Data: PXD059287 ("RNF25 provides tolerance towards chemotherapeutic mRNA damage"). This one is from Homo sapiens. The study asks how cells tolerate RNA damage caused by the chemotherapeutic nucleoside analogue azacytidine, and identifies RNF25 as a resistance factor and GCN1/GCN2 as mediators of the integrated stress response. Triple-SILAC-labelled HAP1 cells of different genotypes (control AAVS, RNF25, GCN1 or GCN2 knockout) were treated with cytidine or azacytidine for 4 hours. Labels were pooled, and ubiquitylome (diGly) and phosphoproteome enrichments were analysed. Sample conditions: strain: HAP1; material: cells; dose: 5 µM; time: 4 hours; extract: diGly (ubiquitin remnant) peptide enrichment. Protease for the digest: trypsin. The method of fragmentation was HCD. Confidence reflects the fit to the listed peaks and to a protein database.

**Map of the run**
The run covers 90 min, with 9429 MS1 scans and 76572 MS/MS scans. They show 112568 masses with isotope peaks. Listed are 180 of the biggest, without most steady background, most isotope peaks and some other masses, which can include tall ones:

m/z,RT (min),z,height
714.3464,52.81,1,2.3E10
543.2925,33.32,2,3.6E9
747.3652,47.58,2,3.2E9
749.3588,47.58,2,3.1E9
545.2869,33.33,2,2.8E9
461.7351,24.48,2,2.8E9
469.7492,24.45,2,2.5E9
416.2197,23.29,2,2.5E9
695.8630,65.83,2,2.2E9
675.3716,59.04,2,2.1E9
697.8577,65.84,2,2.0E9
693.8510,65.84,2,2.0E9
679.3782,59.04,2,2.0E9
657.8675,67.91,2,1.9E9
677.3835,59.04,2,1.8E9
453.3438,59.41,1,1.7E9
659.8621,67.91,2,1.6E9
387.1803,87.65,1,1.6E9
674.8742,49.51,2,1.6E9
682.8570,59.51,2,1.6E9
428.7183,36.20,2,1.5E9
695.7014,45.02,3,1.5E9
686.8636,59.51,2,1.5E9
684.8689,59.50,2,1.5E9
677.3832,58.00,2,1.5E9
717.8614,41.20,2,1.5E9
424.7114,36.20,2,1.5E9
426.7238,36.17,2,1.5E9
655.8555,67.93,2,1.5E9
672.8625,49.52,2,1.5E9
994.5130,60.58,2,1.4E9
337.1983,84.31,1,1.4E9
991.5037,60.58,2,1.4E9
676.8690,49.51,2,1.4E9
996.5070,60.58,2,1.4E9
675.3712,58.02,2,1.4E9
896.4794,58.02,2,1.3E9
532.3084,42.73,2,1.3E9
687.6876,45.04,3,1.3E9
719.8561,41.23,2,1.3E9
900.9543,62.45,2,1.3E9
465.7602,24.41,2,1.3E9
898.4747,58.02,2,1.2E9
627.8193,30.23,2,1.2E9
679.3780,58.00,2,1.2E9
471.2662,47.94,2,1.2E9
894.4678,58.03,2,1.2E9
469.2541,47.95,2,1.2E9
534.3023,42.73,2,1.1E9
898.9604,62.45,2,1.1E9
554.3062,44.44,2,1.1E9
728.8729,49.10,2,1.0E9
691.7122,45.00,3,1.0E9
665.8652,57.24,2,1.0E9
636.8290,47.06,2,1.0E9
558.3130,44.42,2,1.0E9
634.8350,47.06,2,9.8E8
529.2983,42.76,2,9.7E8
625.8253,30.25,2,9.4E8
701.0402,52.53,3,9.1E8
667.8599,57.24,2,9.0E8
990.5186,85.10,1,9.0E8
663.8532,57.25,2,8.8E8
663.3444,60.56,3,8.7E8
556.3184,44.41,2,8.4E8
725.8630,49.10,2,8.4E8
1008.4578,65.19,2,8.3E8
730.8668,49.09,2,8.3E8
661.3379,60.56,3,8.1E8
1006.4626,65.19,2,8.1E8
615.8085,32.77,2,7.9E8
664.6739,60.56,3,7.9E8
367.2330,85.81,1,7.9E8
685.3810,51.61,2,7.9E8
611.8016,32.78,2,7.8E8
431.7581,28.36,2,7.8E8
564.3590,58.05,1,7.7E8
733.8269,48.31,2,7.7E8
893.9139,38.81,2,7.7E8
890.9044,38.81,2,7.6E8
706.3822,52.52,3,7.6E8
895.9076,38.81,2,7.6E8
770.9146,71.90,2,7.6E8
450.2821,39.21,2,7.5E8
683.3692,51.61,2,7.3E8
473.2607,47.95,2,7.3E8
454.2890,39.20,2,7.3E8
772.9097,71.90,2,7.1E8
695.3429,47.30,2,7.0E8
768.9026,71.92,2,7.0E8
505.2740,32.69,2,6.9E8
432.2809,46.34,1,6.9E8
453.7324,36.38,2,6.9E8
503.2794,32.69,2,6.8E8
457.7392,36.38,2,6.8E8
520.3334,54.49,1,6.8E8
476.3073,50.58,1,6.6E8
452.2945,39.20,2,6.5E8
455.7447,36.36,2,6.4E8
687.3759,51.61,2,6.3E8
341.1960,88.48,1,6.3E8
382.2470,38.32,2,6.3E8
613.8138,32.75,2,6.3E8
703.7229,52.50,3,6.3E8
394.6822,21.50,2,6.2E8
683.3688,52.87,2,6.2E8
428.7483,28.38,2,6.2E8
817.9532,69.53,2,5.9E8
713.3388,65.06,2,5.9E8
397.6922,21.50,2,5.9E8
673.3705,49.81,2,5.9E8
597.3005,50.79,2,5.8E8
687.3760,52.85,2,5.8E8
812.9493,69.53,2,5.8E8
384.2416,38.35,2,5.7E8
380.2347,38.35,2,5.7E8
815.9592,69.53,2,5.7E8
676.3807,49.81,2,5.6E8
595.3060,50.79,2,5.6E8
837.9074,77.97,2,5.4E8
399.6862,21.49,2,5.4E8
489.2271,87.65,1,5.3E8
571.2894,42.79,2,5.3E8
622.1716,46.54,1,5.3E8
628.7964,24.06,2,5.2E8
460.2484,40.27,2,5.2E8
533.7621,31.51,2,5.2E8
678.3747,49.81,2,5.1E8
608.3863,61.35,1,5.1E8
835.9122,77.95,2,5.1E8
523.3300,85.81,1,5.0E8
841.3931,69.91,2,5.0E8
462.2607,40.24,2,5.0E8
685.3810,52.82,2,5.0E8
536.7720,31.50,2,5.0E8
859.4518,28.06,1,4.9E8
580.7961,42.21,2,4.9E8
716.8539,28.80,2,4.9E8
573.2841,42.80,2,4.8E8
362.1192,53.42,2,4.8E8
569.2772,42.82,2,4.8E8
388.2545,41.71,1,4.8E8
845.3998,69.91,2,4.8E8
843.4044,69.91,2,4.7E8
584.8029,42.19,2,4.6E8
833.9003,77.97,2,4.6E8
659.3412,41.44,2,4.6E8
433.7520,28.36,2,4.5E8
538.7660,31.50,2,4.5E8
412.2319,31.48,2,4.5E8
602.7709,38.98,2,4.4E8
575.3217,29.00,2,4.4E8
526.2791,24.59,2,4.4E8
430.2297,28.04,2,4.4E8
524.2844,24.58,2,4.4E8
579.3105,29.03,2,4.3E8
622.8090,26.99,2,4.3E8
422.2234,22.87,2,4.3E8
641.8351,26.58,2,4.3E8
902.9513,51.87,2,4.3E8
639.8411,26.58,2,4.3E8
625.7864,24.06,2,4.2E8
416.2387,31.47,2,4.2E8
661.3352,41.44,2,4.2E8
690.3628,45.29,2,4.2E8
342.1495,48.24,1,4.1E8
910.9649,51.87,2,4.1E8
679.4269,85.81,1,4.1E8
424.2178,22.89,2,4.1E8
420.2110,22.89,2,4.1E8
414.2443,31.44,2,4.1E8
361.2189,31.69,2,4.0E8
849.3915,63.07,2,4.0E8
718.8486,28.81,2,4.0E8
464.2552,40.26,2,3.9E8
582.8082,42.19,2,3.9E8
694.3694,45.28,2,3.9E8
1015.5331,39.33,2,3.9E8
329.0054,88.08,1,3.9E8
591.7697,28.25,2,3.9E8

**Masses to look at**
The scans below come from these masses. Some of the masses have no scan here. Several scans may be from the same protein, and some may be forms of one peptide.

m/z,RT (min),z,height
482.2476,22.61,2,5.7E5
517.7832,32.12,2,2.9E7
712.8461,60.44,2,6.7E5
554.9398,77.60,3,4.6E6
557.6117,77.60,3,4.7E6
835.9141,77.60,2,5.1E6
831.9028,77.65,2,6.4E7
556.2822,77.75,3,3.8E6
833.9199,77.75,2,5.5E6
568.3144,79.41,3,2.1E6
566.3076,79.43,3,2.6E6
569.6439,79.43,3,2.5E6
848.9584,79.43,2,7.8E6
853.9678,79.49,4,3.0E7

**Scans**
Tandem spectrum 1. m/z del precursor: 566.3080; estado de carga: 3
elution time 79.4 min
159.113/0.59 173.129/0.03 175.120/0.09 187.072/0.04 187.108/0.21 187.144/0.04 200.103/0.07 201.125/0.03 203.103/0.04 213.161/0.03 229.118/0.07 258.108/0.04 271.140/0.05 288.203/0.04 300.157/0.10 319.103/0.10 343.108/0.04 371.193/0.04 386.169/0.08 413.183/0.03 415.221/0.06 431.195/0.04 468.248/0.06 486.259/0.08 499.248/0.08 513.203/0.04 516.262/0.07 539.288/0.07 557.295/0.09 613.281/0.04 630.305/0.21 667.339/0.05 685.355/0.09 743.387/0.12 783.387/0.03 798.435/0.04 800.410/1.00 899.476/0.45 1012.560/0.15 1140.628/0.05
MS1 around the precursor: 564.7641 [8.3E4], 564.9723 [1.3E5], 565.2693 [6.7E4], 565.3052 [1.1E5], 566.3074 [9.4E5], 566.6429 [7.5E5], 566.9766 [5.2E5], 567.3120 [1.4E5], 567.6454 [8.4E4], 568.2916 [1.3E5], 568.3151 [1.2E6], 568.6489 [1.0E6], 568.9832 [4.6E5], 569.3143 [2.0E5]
Best hit: SVLDAAQIVGLNC[+125.0477]LR
P(correct): 0.90
Competing matches: nothing close
Peak identities: a2 = 159.113, y1 = 175.120, internal DA = 187.072, b2 = 187.108, internal AQ = 200.103, internal LD-CO = 201.125, internal VL = 213.161, internal LD = 229.118, internal DAA = 258.108, internal AAQ = 271.140, y2 = 288.203, internal LDA = 300.157, internal NC[+125.0477] = 343.108, internal LDAA = 371.193, internal DAAQ = 386.169, b4 = 415.221, b5-H2O = 468.248, b5 = 486.259, y3 = 516.262, b6-H2O = 539.288, b6 = 557.295, y4-NH3 = 613.281, y4 = 630.305, b7-H2O = 667.339, b7 = 685.355, y5 = 743.387, y6-NH3 = 783.387, b8 = 798.435, y6 = 800.410, y7 = 899.476, y8 = 1012.560, y9 = 1140.628

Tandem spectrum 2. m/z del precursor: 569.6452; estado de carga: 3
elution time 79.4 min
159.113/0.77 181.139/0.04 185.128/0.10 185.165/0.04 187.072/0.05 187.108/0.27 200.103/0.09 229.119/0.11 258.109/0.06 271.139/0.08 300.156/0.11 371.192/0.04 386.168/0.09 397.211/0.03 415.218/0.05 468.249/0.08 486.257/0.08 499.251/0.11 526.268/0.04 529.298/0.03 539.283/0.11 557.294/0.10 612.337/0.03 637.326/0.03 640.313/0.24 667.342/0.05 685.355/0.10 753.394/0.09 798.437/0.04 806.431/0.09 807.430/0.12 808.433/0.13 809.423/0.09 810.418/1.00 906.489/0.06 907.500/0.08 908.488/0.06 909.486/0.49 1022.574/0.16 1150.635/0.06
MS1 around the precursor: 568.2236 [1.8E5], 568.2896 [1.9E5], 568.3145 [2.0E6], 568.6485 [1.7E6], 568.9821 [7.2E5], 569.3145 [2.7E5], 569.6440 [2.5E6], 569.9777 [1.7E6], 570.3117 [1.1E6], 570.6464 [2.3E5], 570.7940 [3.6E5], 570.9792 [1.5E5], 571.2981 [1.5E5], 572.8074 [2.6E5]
Against scan 1, this peptide measures about 10.01 Da heavier. The peaks in common include scan 1's b2, b4, b5, b6, b7 and b8. Moved by the same mass: scan 1's y1 to 185.128, y3 to 526.268, y4 to 640.313, y5 to 753.394, y6 to 810.418.
Best hit: SVLDAAQIVGLNC[+125.0477]LR[+10.0083]
P(correct): 0.90
Competing matches: nothing close
Peak identities: a2 = 159.113, y1 = 185.128, internal DA = 187.072, b2 = 187.108, internal AQ = 200.103, internal LD = 229.119, internal DAA = 258.109, internal AAQ = 271.139, internal LDA = 300.156, internal LDAA = 371.192, internal DAAQ = 386.168, b4-H2O = 397.211, b4 = 415.218, b5-H2O = 468.249, b5 = 486.257, y3 = 526.268, a6 = 529.298, b6-H2O = 539.283, b6 = 557.294, y4 = 640.313, b7-H2O = 667.342, b7 = 685.355, y5 = 753.394, b8 = 798.437, y6 = 810.418, y7 = 909.486, y8 = 1022.574, y9 = 1150.635

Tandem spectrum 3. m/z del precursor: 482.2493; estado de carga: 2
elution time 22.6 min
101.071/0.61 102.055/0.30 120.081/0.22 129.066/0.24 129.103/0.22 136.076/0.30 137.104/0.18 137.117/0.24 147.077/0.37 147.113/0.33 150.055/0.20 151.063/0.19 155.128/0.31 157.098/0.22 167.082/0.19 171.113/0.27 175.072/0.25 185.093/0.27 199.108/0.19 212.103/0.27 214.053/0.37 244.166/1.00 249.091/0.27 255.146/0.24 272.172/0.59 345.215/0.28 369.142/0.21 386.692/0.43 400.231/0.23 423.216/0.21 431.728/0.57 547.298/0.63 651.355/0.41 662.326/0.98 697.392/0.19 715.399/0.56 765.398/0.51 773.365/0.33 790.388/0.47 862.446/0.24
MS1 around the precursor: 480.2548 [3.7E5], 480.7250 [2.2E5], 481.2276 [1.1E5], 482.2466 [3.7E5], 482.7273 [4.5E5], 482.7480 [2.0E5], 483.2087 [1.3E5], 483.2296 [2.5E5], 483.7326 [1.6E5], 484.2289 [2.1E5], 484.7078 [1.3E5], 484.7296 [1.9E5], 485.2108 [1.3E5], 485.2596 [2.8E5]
Best hit: TPNGPNIDK(+8)
P(correct): 0.90
Competing matches: nothing close
Peak identities: y1-H2O = 137.117, y1 = 155.128, a2 = 171.113, b2 = 199.108, y8-NH3++ = 423.216, y8++ = 431.728, y6 = 651.355, y7 = 765.398, y8 = 862.446

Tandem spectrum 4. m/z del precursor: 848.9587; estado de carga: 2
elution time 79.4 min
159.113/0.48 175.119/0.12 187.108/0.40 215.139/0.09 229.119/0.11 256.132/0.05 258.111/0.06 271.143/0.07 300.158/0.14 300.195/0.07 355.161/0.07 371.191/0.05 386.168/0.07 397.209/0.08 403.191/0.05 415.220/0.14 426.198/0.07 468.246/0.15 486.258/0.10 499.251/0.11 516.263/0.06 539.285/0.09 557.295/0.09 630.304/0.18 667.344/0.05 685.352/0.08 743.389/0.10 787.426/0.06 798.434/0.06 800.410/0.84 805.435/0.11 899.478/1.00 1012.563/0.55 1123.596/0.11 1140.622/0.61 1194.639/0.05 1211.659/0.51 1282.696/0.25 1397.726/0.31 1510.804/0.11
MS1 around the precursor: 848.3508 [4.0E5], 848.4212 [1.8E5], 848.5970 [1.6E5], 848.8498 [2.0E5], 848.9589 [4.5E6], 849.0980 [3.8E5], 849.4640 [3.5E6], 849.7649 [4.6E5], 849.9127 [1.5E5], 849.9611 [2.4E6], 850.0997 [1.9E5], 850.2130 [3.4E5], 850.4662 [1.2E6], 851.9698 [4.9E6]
The same neutral mass as scan 1, at another charge and at about the same time. Recurring here: that scan's y1, y3, y4, y5, y6, y7, y8 and y9.
Best hit: SVLDAAQIVGLNC[+125.0477]LR
P(correct): 0.90
Competing matches: nothing close
Peak identities: a2 = 159.113, y1 = 175.119, b2 = 187.108, internal LD = 229.119, internal DAA = 258.111, internal AAQ = 271.143, internal LDA = 300.158, b3 = 300.195, internal LDAA = 371.191, internal DAAQ = 386.168, b4-H2O = 397.209, b4 = 415.220, b5-H2O = 468.246, b5 = 486.258, y3 = 516.263, b6-H2O = 539.285, b6 = 557.295, y4 = 630.304, b7-H2O = 667.344, b7 = 685.352, y5 = 743.389, b8 = 798.434, y6 = 800.410, y14++ = 805.435, y7 = 899.478, y8 = 1012.563, y9-NH3 = 1123.596, y9 = 1140.622, y10-NH3 = 1194.639, y10 = 1211.659, y11 = 1282.696, y12 = 1397.726, y13 = 1510.804

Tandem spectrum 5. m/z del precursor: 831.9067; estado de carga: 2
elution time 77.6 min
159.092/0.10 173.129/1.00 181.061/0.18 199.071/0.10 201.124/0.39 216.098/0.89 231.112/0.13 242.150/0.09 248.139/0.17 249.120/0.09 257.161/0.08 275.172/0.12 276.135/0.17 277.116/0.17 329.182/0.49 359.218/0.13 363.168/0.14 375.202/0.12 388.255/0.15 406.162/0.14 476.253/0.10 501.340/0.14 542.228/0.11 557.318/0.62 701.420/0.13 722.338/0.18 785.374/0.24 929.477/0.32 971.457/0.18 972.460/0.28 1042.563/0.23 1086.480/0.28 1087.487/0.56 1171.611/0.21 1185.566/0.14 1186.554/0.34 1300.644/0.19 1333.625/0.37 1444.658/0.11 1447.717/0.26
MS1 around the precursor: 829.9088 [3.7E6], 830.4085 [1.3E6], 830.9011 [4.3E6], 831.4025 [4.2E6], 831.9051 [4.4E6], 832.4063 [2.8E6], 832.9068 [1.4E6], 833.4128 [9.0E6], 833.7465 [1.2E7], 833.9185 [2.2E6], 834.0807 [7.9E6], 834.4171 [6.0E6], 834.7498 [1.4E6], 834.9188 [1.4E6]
Best hit: SQFEELC[+125.0477]AELLQK
P(correct): 0.90
Competing matches: nothing close
Peak identities: b2-NH3 = 199.071, b2 = 216.098, y2-H2O = 257.161, y2 = 275.172, b3 = 363.168, y3 = 388.255, internal FEE = 406.162, y4 = 501.340, internal ELC[+125.0477]A = 542.228, y6 = 701.420, y7 = 929.477, y8 = 1042.563, y9 = 1171.611, y10 = 1300.644, y11 = 1447.717

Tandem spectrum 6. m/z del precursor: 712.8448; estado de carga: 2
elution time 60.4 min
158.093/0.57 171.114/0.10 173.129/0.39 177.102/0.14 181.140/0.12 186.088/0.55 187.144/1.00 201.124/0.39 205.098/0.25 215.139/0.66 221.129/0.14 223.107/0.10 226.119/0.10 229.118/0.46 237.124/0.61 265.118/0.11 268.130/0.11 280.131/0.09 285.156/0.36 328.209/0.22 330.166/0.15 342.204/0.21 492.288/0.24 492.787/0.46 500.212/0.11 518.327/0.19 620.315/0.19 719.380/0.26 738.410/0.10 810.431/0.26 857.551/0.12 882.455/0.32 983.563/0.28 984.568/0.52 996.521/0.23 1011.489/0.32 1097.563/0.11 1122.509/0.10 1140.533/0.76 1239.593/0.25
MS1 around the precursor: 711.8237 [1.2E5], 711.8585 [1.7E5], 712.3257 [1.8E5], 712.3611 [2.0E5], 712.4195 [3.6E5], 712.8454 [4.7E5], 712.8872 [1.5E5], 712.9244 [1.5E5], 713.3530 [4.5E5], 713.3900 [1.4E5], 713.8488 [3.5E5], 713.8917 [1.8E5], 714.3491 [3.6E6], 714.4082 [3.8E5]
Best hit: NAVEEYVYEFR(+6)
P(correct): 0.99
Competing matches: nothing close
Peak identities: a2 = 158.093, y1 = 181.140, b2 = 186.088, b3-NH3 = 268.130, b3 = 285.156, y2 = 328.209, y4 = 620.315, y5 = 719.380, y6 = 882.455, y7 = 1011.489, y8 = 1140.533, y9 = 1239.593

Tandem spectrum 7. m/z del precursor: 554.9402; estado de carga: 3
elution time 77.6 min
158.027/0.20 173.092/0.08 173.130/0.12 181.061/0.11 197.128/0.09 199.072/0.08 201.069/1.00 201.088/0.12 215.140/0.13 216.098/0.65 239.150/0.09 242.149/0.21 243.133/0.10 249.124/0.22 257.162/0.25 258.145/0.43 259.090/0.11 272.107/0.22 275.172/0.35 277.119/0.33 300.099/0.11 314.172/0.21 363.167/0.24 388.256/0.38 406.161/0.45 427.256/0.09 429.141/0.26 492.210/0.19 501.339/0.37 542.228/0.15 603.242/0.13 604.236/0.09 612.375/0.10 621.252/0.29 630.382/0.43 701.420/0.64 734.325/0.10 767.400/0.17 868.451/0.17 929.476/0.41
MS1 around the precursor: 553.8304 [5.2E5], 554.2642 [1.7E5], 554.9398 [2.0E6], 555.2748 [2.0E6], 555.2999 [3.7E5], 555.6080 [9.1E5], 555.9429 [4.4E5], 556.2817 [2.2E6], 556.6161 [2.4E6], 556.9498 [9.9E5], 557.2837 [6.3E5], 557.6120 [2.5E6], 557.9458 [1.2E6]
The same neutral mass as scan 5, at another charge and at about the same time. Recurring here: that scan's b2, b3, y2, y3, y4, y6 and y7.
Best hit: SQFEELC[+125.0477]AELLQK
P(correct): 0.90
Competing matches: nothing close
Peak identities: internal AE-CO = 173.092, b2-NH3 = 199.072, internal AE = 201.088, internal EL-CO = 215.140, b2 = 216.098, internal LQ = 242.149, internal EL = 243.133, internal FE-CO = 249.124, y2-H2O = 257.162, y2-NH3 = 258.145, internal C[+125.0477]A-CO = 272.107, y2 = 275.172, internal FE = 277.119, internal C[+125.0477]A = 300.099, internal AEL = 314.172, b3 = 363.167, y3 = 388.256, internal FEE = 406.161, internal AELL = 427.256, internal C[+125.0477]AE = 429.141, b4 = 492.210, y4 = 501.339, internal ELC[+125.0477]A = 542.228, b5-H2O = 603.242, y5-H2O = 612.375, b5 = 621.252, y5 = 630.382, y6 = 701.420, y7 = 929.476

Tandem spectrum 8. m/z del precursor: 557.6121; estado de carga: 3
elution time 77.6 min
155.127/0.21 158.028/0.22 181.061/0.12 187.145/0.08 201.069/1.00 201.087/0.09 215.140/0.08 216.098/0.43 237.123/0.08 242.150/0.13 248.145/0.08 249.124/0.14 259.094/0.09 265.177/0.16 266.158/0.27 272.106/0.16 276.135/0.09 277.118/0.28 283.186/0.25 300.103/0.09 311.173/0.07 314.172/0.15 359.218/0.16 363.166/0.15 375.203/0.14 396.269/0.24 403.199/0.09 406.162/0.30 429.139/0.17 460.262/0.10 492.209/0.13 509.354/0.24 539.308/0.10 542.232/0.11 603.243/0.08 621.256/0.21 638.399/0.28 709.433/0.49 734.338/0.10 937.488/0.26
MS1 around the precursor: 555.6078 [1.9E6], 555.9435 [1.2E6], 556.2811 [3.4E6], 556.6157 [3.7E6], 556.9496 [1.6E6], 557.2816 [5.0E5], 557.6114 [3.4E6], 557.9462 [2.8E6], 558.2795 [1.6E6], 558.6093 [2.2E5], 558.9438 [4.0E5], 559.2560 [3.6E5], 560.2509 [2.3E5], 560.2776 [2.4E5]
Against scan 5, the neutral mass is about 8.02 Da heavier. Recurring here: that scan's b2 and b3. Moved by the same mass: that scan's y2 to 283.186, y3 to 396.269, y4 to 509.354, y6 to 709.433, y7 to 937.488.
Best hit: SQFEELC[+125.0477]AELLQK[+8.0142]
P(correct): 0.90
Competing matches: nothing close
Peak identities: y1 = 155.127, internal AE = 201.087, b2 = 216.098, internal LQ = 242.150, internal FE-CO = 249.124, internal EE = 259.094, y2-H2O = 265.177, y2-NH3 = 266.158, internal C[+125.0477]A-CO = 272.106, internal QF = 276.135, internal FE = 277.118, y2 = 283.186, internal C[+125.0477]A = 300.103, internal AEL = 314.172, b3 = 363.166, y3 = 396.269, internal FEE = 406.162, b4 = 492.209, y4 = 509.354, internal ELC[+125.0477]A = 542.232, b5-H2O = 603.243, b5 = 621.256, y5 = 638.399, y6 = 709.433, b6 = 734.338, y7 = 937.488

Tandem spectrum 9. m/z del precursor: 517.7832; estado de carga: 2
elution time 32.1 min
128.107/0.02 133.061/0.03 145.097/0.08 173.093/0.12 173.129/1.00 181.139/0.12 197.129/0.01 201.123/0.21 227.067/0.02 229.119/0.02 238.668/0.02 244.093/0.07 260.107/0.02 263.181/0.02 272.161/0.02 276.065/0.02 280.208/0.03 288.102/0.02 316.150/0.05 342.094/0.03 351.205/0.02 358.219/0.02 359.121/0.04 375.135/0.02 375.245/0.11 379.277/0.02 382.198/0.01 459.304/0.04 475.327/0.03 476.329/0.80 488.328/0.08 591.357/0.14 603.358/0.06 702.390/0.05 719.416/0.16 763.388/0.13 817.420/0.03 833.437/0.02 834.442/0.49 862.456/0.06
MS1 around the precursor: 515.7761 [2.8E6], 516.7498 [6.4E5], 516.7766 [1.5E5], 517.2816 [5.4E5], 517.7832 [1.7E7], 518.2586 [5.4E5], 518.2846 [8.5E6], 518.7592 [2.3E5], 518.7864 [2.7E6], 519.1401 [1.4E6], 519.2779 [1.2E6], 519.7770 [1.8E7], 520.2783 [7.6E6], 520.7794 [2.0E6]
Best hit: SLDQDPVVR(+6)
P(correct): 0.99
Competing matches: nothing close
Peak identities: a2 = 173.129, y1 = 181.139, internal PV = 197.129, b2 = 201.123, internal LD = 229.119, y4++ = 238.668, internal DQ = 244.093, y2-NH3 = 263.181, y2 = 280.208, b3 = 316.150, y6-H2O++ = 351.205, internal DQD = 359.121, y3 = 379.277, y4-NH3 = 459.304, y4 = 476.329, y5 = 591.357, y6-NH3 = 702.390, y6 = 719.416, y7-NH3 = 817.420, y7 = 834.442

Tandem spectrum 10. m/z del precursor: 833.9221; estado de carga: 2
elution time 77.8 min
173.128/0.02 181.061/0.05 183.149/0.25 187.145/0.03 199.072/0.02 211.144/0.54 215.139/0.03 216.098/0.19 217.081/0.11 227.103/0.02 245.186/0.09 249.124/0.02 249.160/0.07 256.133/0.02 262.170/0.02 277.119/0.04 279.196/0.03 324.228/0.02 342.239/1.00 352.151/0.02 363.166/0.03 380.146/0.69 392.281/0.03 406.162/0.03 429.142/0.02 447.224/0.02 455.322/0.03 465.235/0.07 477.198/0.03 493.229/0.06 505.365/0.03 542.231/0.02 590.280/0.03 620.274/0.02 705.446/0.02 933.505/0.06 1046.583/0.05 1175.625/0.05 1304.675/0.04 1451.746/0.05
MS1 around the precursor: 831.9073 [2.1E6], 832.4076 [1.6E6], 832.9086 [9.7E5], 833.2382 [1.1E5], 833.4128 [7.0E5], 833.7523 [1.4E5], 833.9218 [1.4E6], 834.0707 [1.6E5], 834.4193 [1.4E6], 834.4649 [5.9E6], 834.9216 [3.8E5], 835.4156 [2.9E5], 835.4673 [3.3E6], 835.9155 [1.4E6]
Compared with scan 5, this peptide measures about 4.03 Da heavier. The peaks in common include scan 5's b2 and b3. Shifted by that mass: scan 5's y2 to 279.196, y3 to 392.281, y4 to 505.365, y6 to 705.446, y7 to 933.505.
Best hit: SQFEELC[+125.0477]AELLQK[+4.0251]
P(correct): 0.90
Competing matches: nothing close
Peak identities: b2-NH3 = 199.072, b2 = 216.098, y2-NH3 = 262.170, y2 = 279.196, b3 = 363.166, y3 = 392.281, y4 = 505.365, y6 = 705.446, y7 = 933.505, y8 = 1046.583, y9 = 1175.625, y10 = 1304.675, y11 = 1451.746

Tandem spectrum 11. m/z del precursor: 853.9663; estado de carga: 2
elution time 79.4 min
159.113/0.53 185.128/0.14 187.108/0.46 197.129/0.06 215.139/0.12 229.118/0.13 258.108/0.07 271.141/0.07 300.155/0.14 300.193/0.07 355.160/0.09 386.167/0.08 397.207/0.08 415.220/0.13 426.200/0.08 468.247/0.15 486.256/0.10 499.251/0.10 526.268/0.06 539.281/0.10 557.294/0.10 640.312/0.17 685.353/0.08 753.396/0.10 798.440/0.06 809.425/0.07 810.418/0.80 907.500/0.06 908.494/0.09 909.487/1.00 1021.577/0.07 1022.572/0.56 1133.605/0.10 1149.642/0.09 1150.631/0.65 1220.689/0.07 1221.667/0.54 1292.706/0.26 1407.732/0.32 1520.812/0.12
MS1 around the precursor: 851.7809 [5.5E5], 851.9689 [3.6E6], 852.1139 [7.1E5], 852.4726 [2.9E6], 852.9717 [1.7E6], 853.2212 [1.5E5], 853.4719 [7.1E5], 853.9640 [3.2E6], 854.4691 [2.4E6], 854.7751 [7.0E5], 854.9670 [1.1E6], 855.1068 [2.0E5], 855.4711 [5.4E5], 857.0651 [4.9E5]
The same neutral mass as scan 2, in a different charge state and at about the same time. The peaks in common include scan 2's y1, y3, y4, y5, y6, y7, y8 and y9.
Best hit: SVLDAAQIVGLNC[+125.0477]LR[+10.0083]
P(correct): 0.90
Competing matches: nothing close
Peak identities: a2 = 159.113, y1 = 185.128, b2 = 187.108, internal LD = 229.118, internal DAA = 258.108, internal AAQ = 271.141, internal LDA = 300.155, b3 = 300.193, internal DAAQ = 386.167, b4-H2O = 397.207, b4 = 415.220, b5-H2O = 468.247, b5 = 486.256, y3 = 526.268, b6-H2O = 539.281, b6 = 557.294, y4 = 640.312, b7 = 685.353, y5 = 753.396, b8 = 798.440, y6 = 810.418, y7 = 909.487, y8 = 1022.572, y9-NH3 = 1133.605, y9 = 1150.631, y10 = 1221.667, y11 = 1292.706, y12 = 1407.732, y13 = 1520.812

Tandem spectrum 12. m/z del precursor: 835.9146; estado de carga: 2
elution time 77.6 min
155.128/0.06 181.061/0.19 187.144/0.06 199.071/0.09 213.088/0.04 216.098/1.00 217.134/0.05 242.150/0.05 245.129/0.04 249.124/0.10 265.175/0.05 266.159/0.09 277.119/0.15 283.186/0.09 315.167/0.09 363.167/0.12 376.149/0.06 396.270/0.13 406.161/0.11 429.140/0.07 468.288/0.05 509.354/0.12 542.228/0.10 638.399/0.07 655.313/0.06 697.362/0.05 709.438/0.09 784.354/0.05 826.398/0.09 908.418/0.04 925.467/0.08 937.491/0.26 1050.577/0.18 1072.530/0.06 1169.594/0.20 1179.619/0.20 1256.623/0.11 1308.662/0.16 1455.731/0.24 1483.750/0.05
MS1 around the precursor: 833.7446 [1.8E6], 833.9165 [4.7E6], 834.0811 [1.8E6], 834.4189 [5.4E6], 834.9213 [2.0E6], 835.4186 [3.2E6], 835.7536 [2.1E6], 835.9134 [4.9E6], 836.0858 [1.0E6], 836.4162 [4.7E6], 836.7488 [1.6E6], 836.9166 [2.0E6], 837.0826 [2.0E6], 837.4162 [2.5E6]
Same neutral mass as scan 8, at another charge and at about the same time. Shared peaks include that scan's b3, y1, y2, y3, y4, y5, y6 and y7.
Best hit: SQFEELC[+125.0477]AELLQK[+8.0142]
P(correct): 0.90
Competing matches: nothing close
Peak identities: y1 = 155.128, b2-NH3 = 199.071, b2 = 216.098, internal LQ = 242.150, internal FE-CO = 249.124, y2-H2O = 265.175, y2-NH3 = 266.159, internal FE = 277.119, y2 = 283.186, b3 = 363.167, y3 = 396.270, internal FEE = 406.161, y4 = 509.354, internal ELC[+125.0477]A = 542.228, y5 = 638.399, y6 = 709.438, y7 = 937.491, y8 = 1050.577, y9 = 1179.619, y10 = 1308.662, y11 = 1455.731

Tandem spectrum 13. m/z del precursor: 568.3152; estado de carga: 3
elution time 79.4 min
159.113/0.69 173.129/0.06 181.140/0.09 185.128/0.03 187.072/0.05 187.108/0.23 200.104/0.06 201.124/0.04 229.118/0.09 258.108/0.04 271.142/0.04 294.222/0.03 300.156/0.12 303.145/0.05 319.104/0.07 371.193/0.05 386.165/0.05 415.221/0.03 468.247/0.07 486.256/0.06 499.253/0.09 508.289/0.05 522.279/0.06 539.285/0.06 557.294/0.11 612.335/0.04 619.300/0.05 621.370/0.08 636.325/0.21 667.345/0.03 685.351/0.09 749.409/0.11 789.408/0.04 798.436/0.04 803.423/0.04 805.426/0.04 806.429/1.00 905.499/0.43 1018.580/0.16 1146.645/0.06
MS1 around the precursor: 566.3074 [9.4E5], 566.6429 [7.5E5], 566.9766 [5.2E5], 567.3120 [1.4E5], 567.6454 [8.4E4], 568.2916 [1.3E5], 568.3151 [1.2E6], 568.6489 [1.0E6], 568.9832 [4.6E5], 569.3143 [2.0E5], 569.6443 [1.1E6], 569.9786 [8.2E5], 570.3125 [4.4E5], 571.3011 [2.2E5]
Compared with scan 4, this peptide measures about 6.02 Da heavier. The peaks in common include that scan's b2, b4, b5, b6, b7 and b8. Shifted by that mass: that scan's y1 to 181.140, y3 to 522.279, y4 to 636.325, y5 to 749.409, y6 to 806.429.
Best hit: SVLDAAQIVGLNC[+125.0477]LR[+6.0201]
P(correct): 0.90
Competing matches: nothing close
Peak identities: a2 = 159.113, y1 = 181.140, internal DA = 187.072, b2 = 187.108, internal AQ = 200.104, internal LD-CO = 201.124, internal LD = 229.118, internal DAA = 258.108, internal AAQ = 271.142, y2 = 294.222, internal LDA = 300.156, internal LDAA = 371.193, internal DAAQ = 386.165, b4 = 415.221, b5-H2O = 468.247, b5 = 486.256, y3 = 522.279, b6-H2O = 539.285, b6 = 557.294, y4-NH3 = 619.300, y4 = 636.325, b7-H2O = 667.345, b7 = 685.351, y5 = 749.409, y6-NH3 = 789.408, b8 = 798.436, y6 = 806.429, y7 = 905.499, y8 = 1018.580, y9 = 1146.645

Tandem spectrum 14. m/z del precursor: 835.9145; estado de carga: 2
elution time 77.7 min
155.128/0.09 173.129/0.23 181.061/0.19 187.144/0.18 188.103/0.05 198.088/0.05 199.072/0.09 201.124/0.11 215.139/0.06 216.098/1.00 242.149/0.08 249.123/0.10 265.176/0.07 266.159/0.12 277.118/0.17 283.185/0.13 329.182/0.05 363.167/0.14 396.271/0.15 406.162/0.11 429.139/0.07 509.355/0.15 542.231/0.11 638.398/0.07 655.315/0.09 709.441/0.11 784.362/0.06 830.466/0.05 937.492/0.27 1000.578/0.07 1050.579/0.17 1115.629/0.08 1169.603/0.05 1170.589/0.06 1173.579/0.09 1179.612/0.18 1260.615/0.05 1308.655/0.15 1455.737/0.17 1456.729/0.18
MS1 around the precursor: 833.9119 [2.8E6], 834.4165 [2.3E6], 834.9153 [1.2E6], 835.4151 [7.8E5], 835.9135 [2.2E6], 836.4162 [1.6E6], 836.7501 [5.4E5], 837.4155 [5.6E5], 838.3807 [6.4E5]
Same neutral mass as scan 8, in a different charge state and at about the same time. Shared peaks include scan 8's b3, y1, y2, y3, y4, y5, y6 and y7.
Best hit: SQFEELC[+125.0477]AELLQK[+8.0142]
P(correct): 0.90
Competing matches: nothing close
Peak identities: y1 = 155.128, a2 = 188.103, b2-H2O = 198.088, b2-NH3 = 199.072, b2 = 216.098, internal LQ = 242.149, internal FE-CO = 249.123, y2-H2O = 265.176, y2-NH3 = 266.159, internal FE = 277.118, y2 = 283.185, b3 = 363.167, y3 = 396.271, internal FEE = 406.162, y4 = 509.355, internal ELC[+125.0477]A = 542.231, y5 = 638.398, y6 = 709.441, y7 = 937.492, y8 = 1050.579, y9 = 1179.612, y10 = 1308.655, y11 = 1455.737, y11 isotope = 1456.729

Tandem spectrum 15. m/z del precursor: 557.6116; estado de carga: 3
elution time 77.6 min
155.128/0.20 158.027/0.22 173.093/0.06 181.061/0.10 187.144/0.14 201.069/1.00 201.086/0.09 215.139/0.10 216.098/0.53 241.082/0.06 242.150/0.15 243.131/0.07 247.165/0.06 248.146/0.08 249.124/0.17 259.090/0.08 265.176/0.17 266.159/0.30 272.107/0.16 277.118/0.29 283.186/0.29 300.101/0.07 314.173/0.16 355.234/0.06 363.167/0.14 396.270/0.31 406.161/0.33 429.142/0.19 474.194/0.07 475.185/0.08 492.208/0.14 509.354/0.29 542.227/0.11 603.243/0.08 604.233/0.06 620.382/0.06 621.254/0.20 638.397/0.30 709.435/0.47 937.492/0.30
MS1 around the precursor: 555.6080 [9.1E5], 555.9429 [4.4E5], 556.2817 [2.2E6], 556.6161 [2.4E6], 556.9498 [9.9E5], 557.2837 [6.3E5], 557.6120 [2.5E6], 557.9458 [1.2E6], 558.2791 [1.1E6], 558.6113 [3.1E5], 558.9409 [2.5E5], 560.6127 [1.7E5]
Same neutral mass as scan 14, at another charge and at about the same time. The peaks in common include that scan's b3, y1, y2, y3, y4, y5, y6 and y7.
Best hit: SQFEELC[+125.0477]AELLQK[+8.0142]
P(correct): 0.90
Competing matches: nothing close
Peak identities: y1 = 155.128, internal AE-CO = 173.093, internal AE = 201.086, b2 = 216.098, internal EE-H2O = 241.082, internal LQ = 242.150, internal FE-CO = 249.124, internal EE = 259.090, y2-H2O = 265.176, y2-NH3 = 266.159, internal C[+125.0477]A-CO = 272.107, internal FE = 277.118, y2 = 283.186, internal C[+125.0477]A = 300.101, internal AEL = 314.173, internal LLQ = 355.234, b3 = 363.167, y3 = 396.270, internal FEE = 406.161, internal C[+125.0477]AE = 429.142, b4-H2O = 474.194, b4-NH3 = 475.185, b4 = 492.208, y4 = 509.354, internal ELC[+125.0477]A = 542.227, b5-H2O = 603.243, y5-H2O = 620.382, b5 = 621.254, y5 = 638.397, y6 = 709.435, y7 = 937.492

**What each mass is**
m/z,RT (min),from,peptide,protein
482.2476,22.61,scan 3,TPNGPNIDK(+8),HSPH1
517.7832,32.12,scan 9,SLDQDPVVR(+6),HSPH1
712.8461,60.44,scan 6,NAVEEYVYEFR(+6),HSPH1
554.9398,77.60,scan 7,SQFEELC[+125.0477]AELLQK,HSPH1
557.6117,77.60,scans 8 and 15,SQFEELC[+125.0477]AELLQK[+8.0142],HSPH1
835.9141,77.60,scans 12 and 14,SQFEELC[+125.0477]AELLQK[+8.0142],HSPH1
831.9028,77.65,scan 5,SQFEELC[+125.0477]AELLQK,HSPH1
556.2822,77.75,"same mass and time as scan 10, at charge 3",SQFEELC[+125.0477]AELLQK[+4.0251],HSPH1
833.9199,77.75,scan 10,SQFEELC[+125.0477]AELLQK[+4.0251],HSPH1
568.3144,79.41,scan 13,SVLDAAQIVGLNC[+125.0477]LR[+6.0201],HSPH1
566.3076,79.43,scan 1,SVLDAAQIVGLNC[+125.0477]LR,HSPH1
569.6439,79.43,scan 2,SVLDAAQIVGLNC[+125.0477]LR[+10.0083],HSPH1
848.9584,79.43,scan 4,SVLDAAQIVGLNC[+125.0477]LR,HSPH1
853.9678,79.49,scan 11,SVLDAAQIVGLNC[+125.0477]LR[+10.0083],HSPH1

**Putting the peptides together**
- Scans 1, 2, 3, 4, 5, 6, 7, 8, 9, 10, 11, 12, 13, 14 and 15: 5 peptides of Heat shock protein 105 kDa (HSPH1, Q92598). These scans cover residues 155-169, 304-316, 636-646, 773-781 and 815-823 of its 858 residues.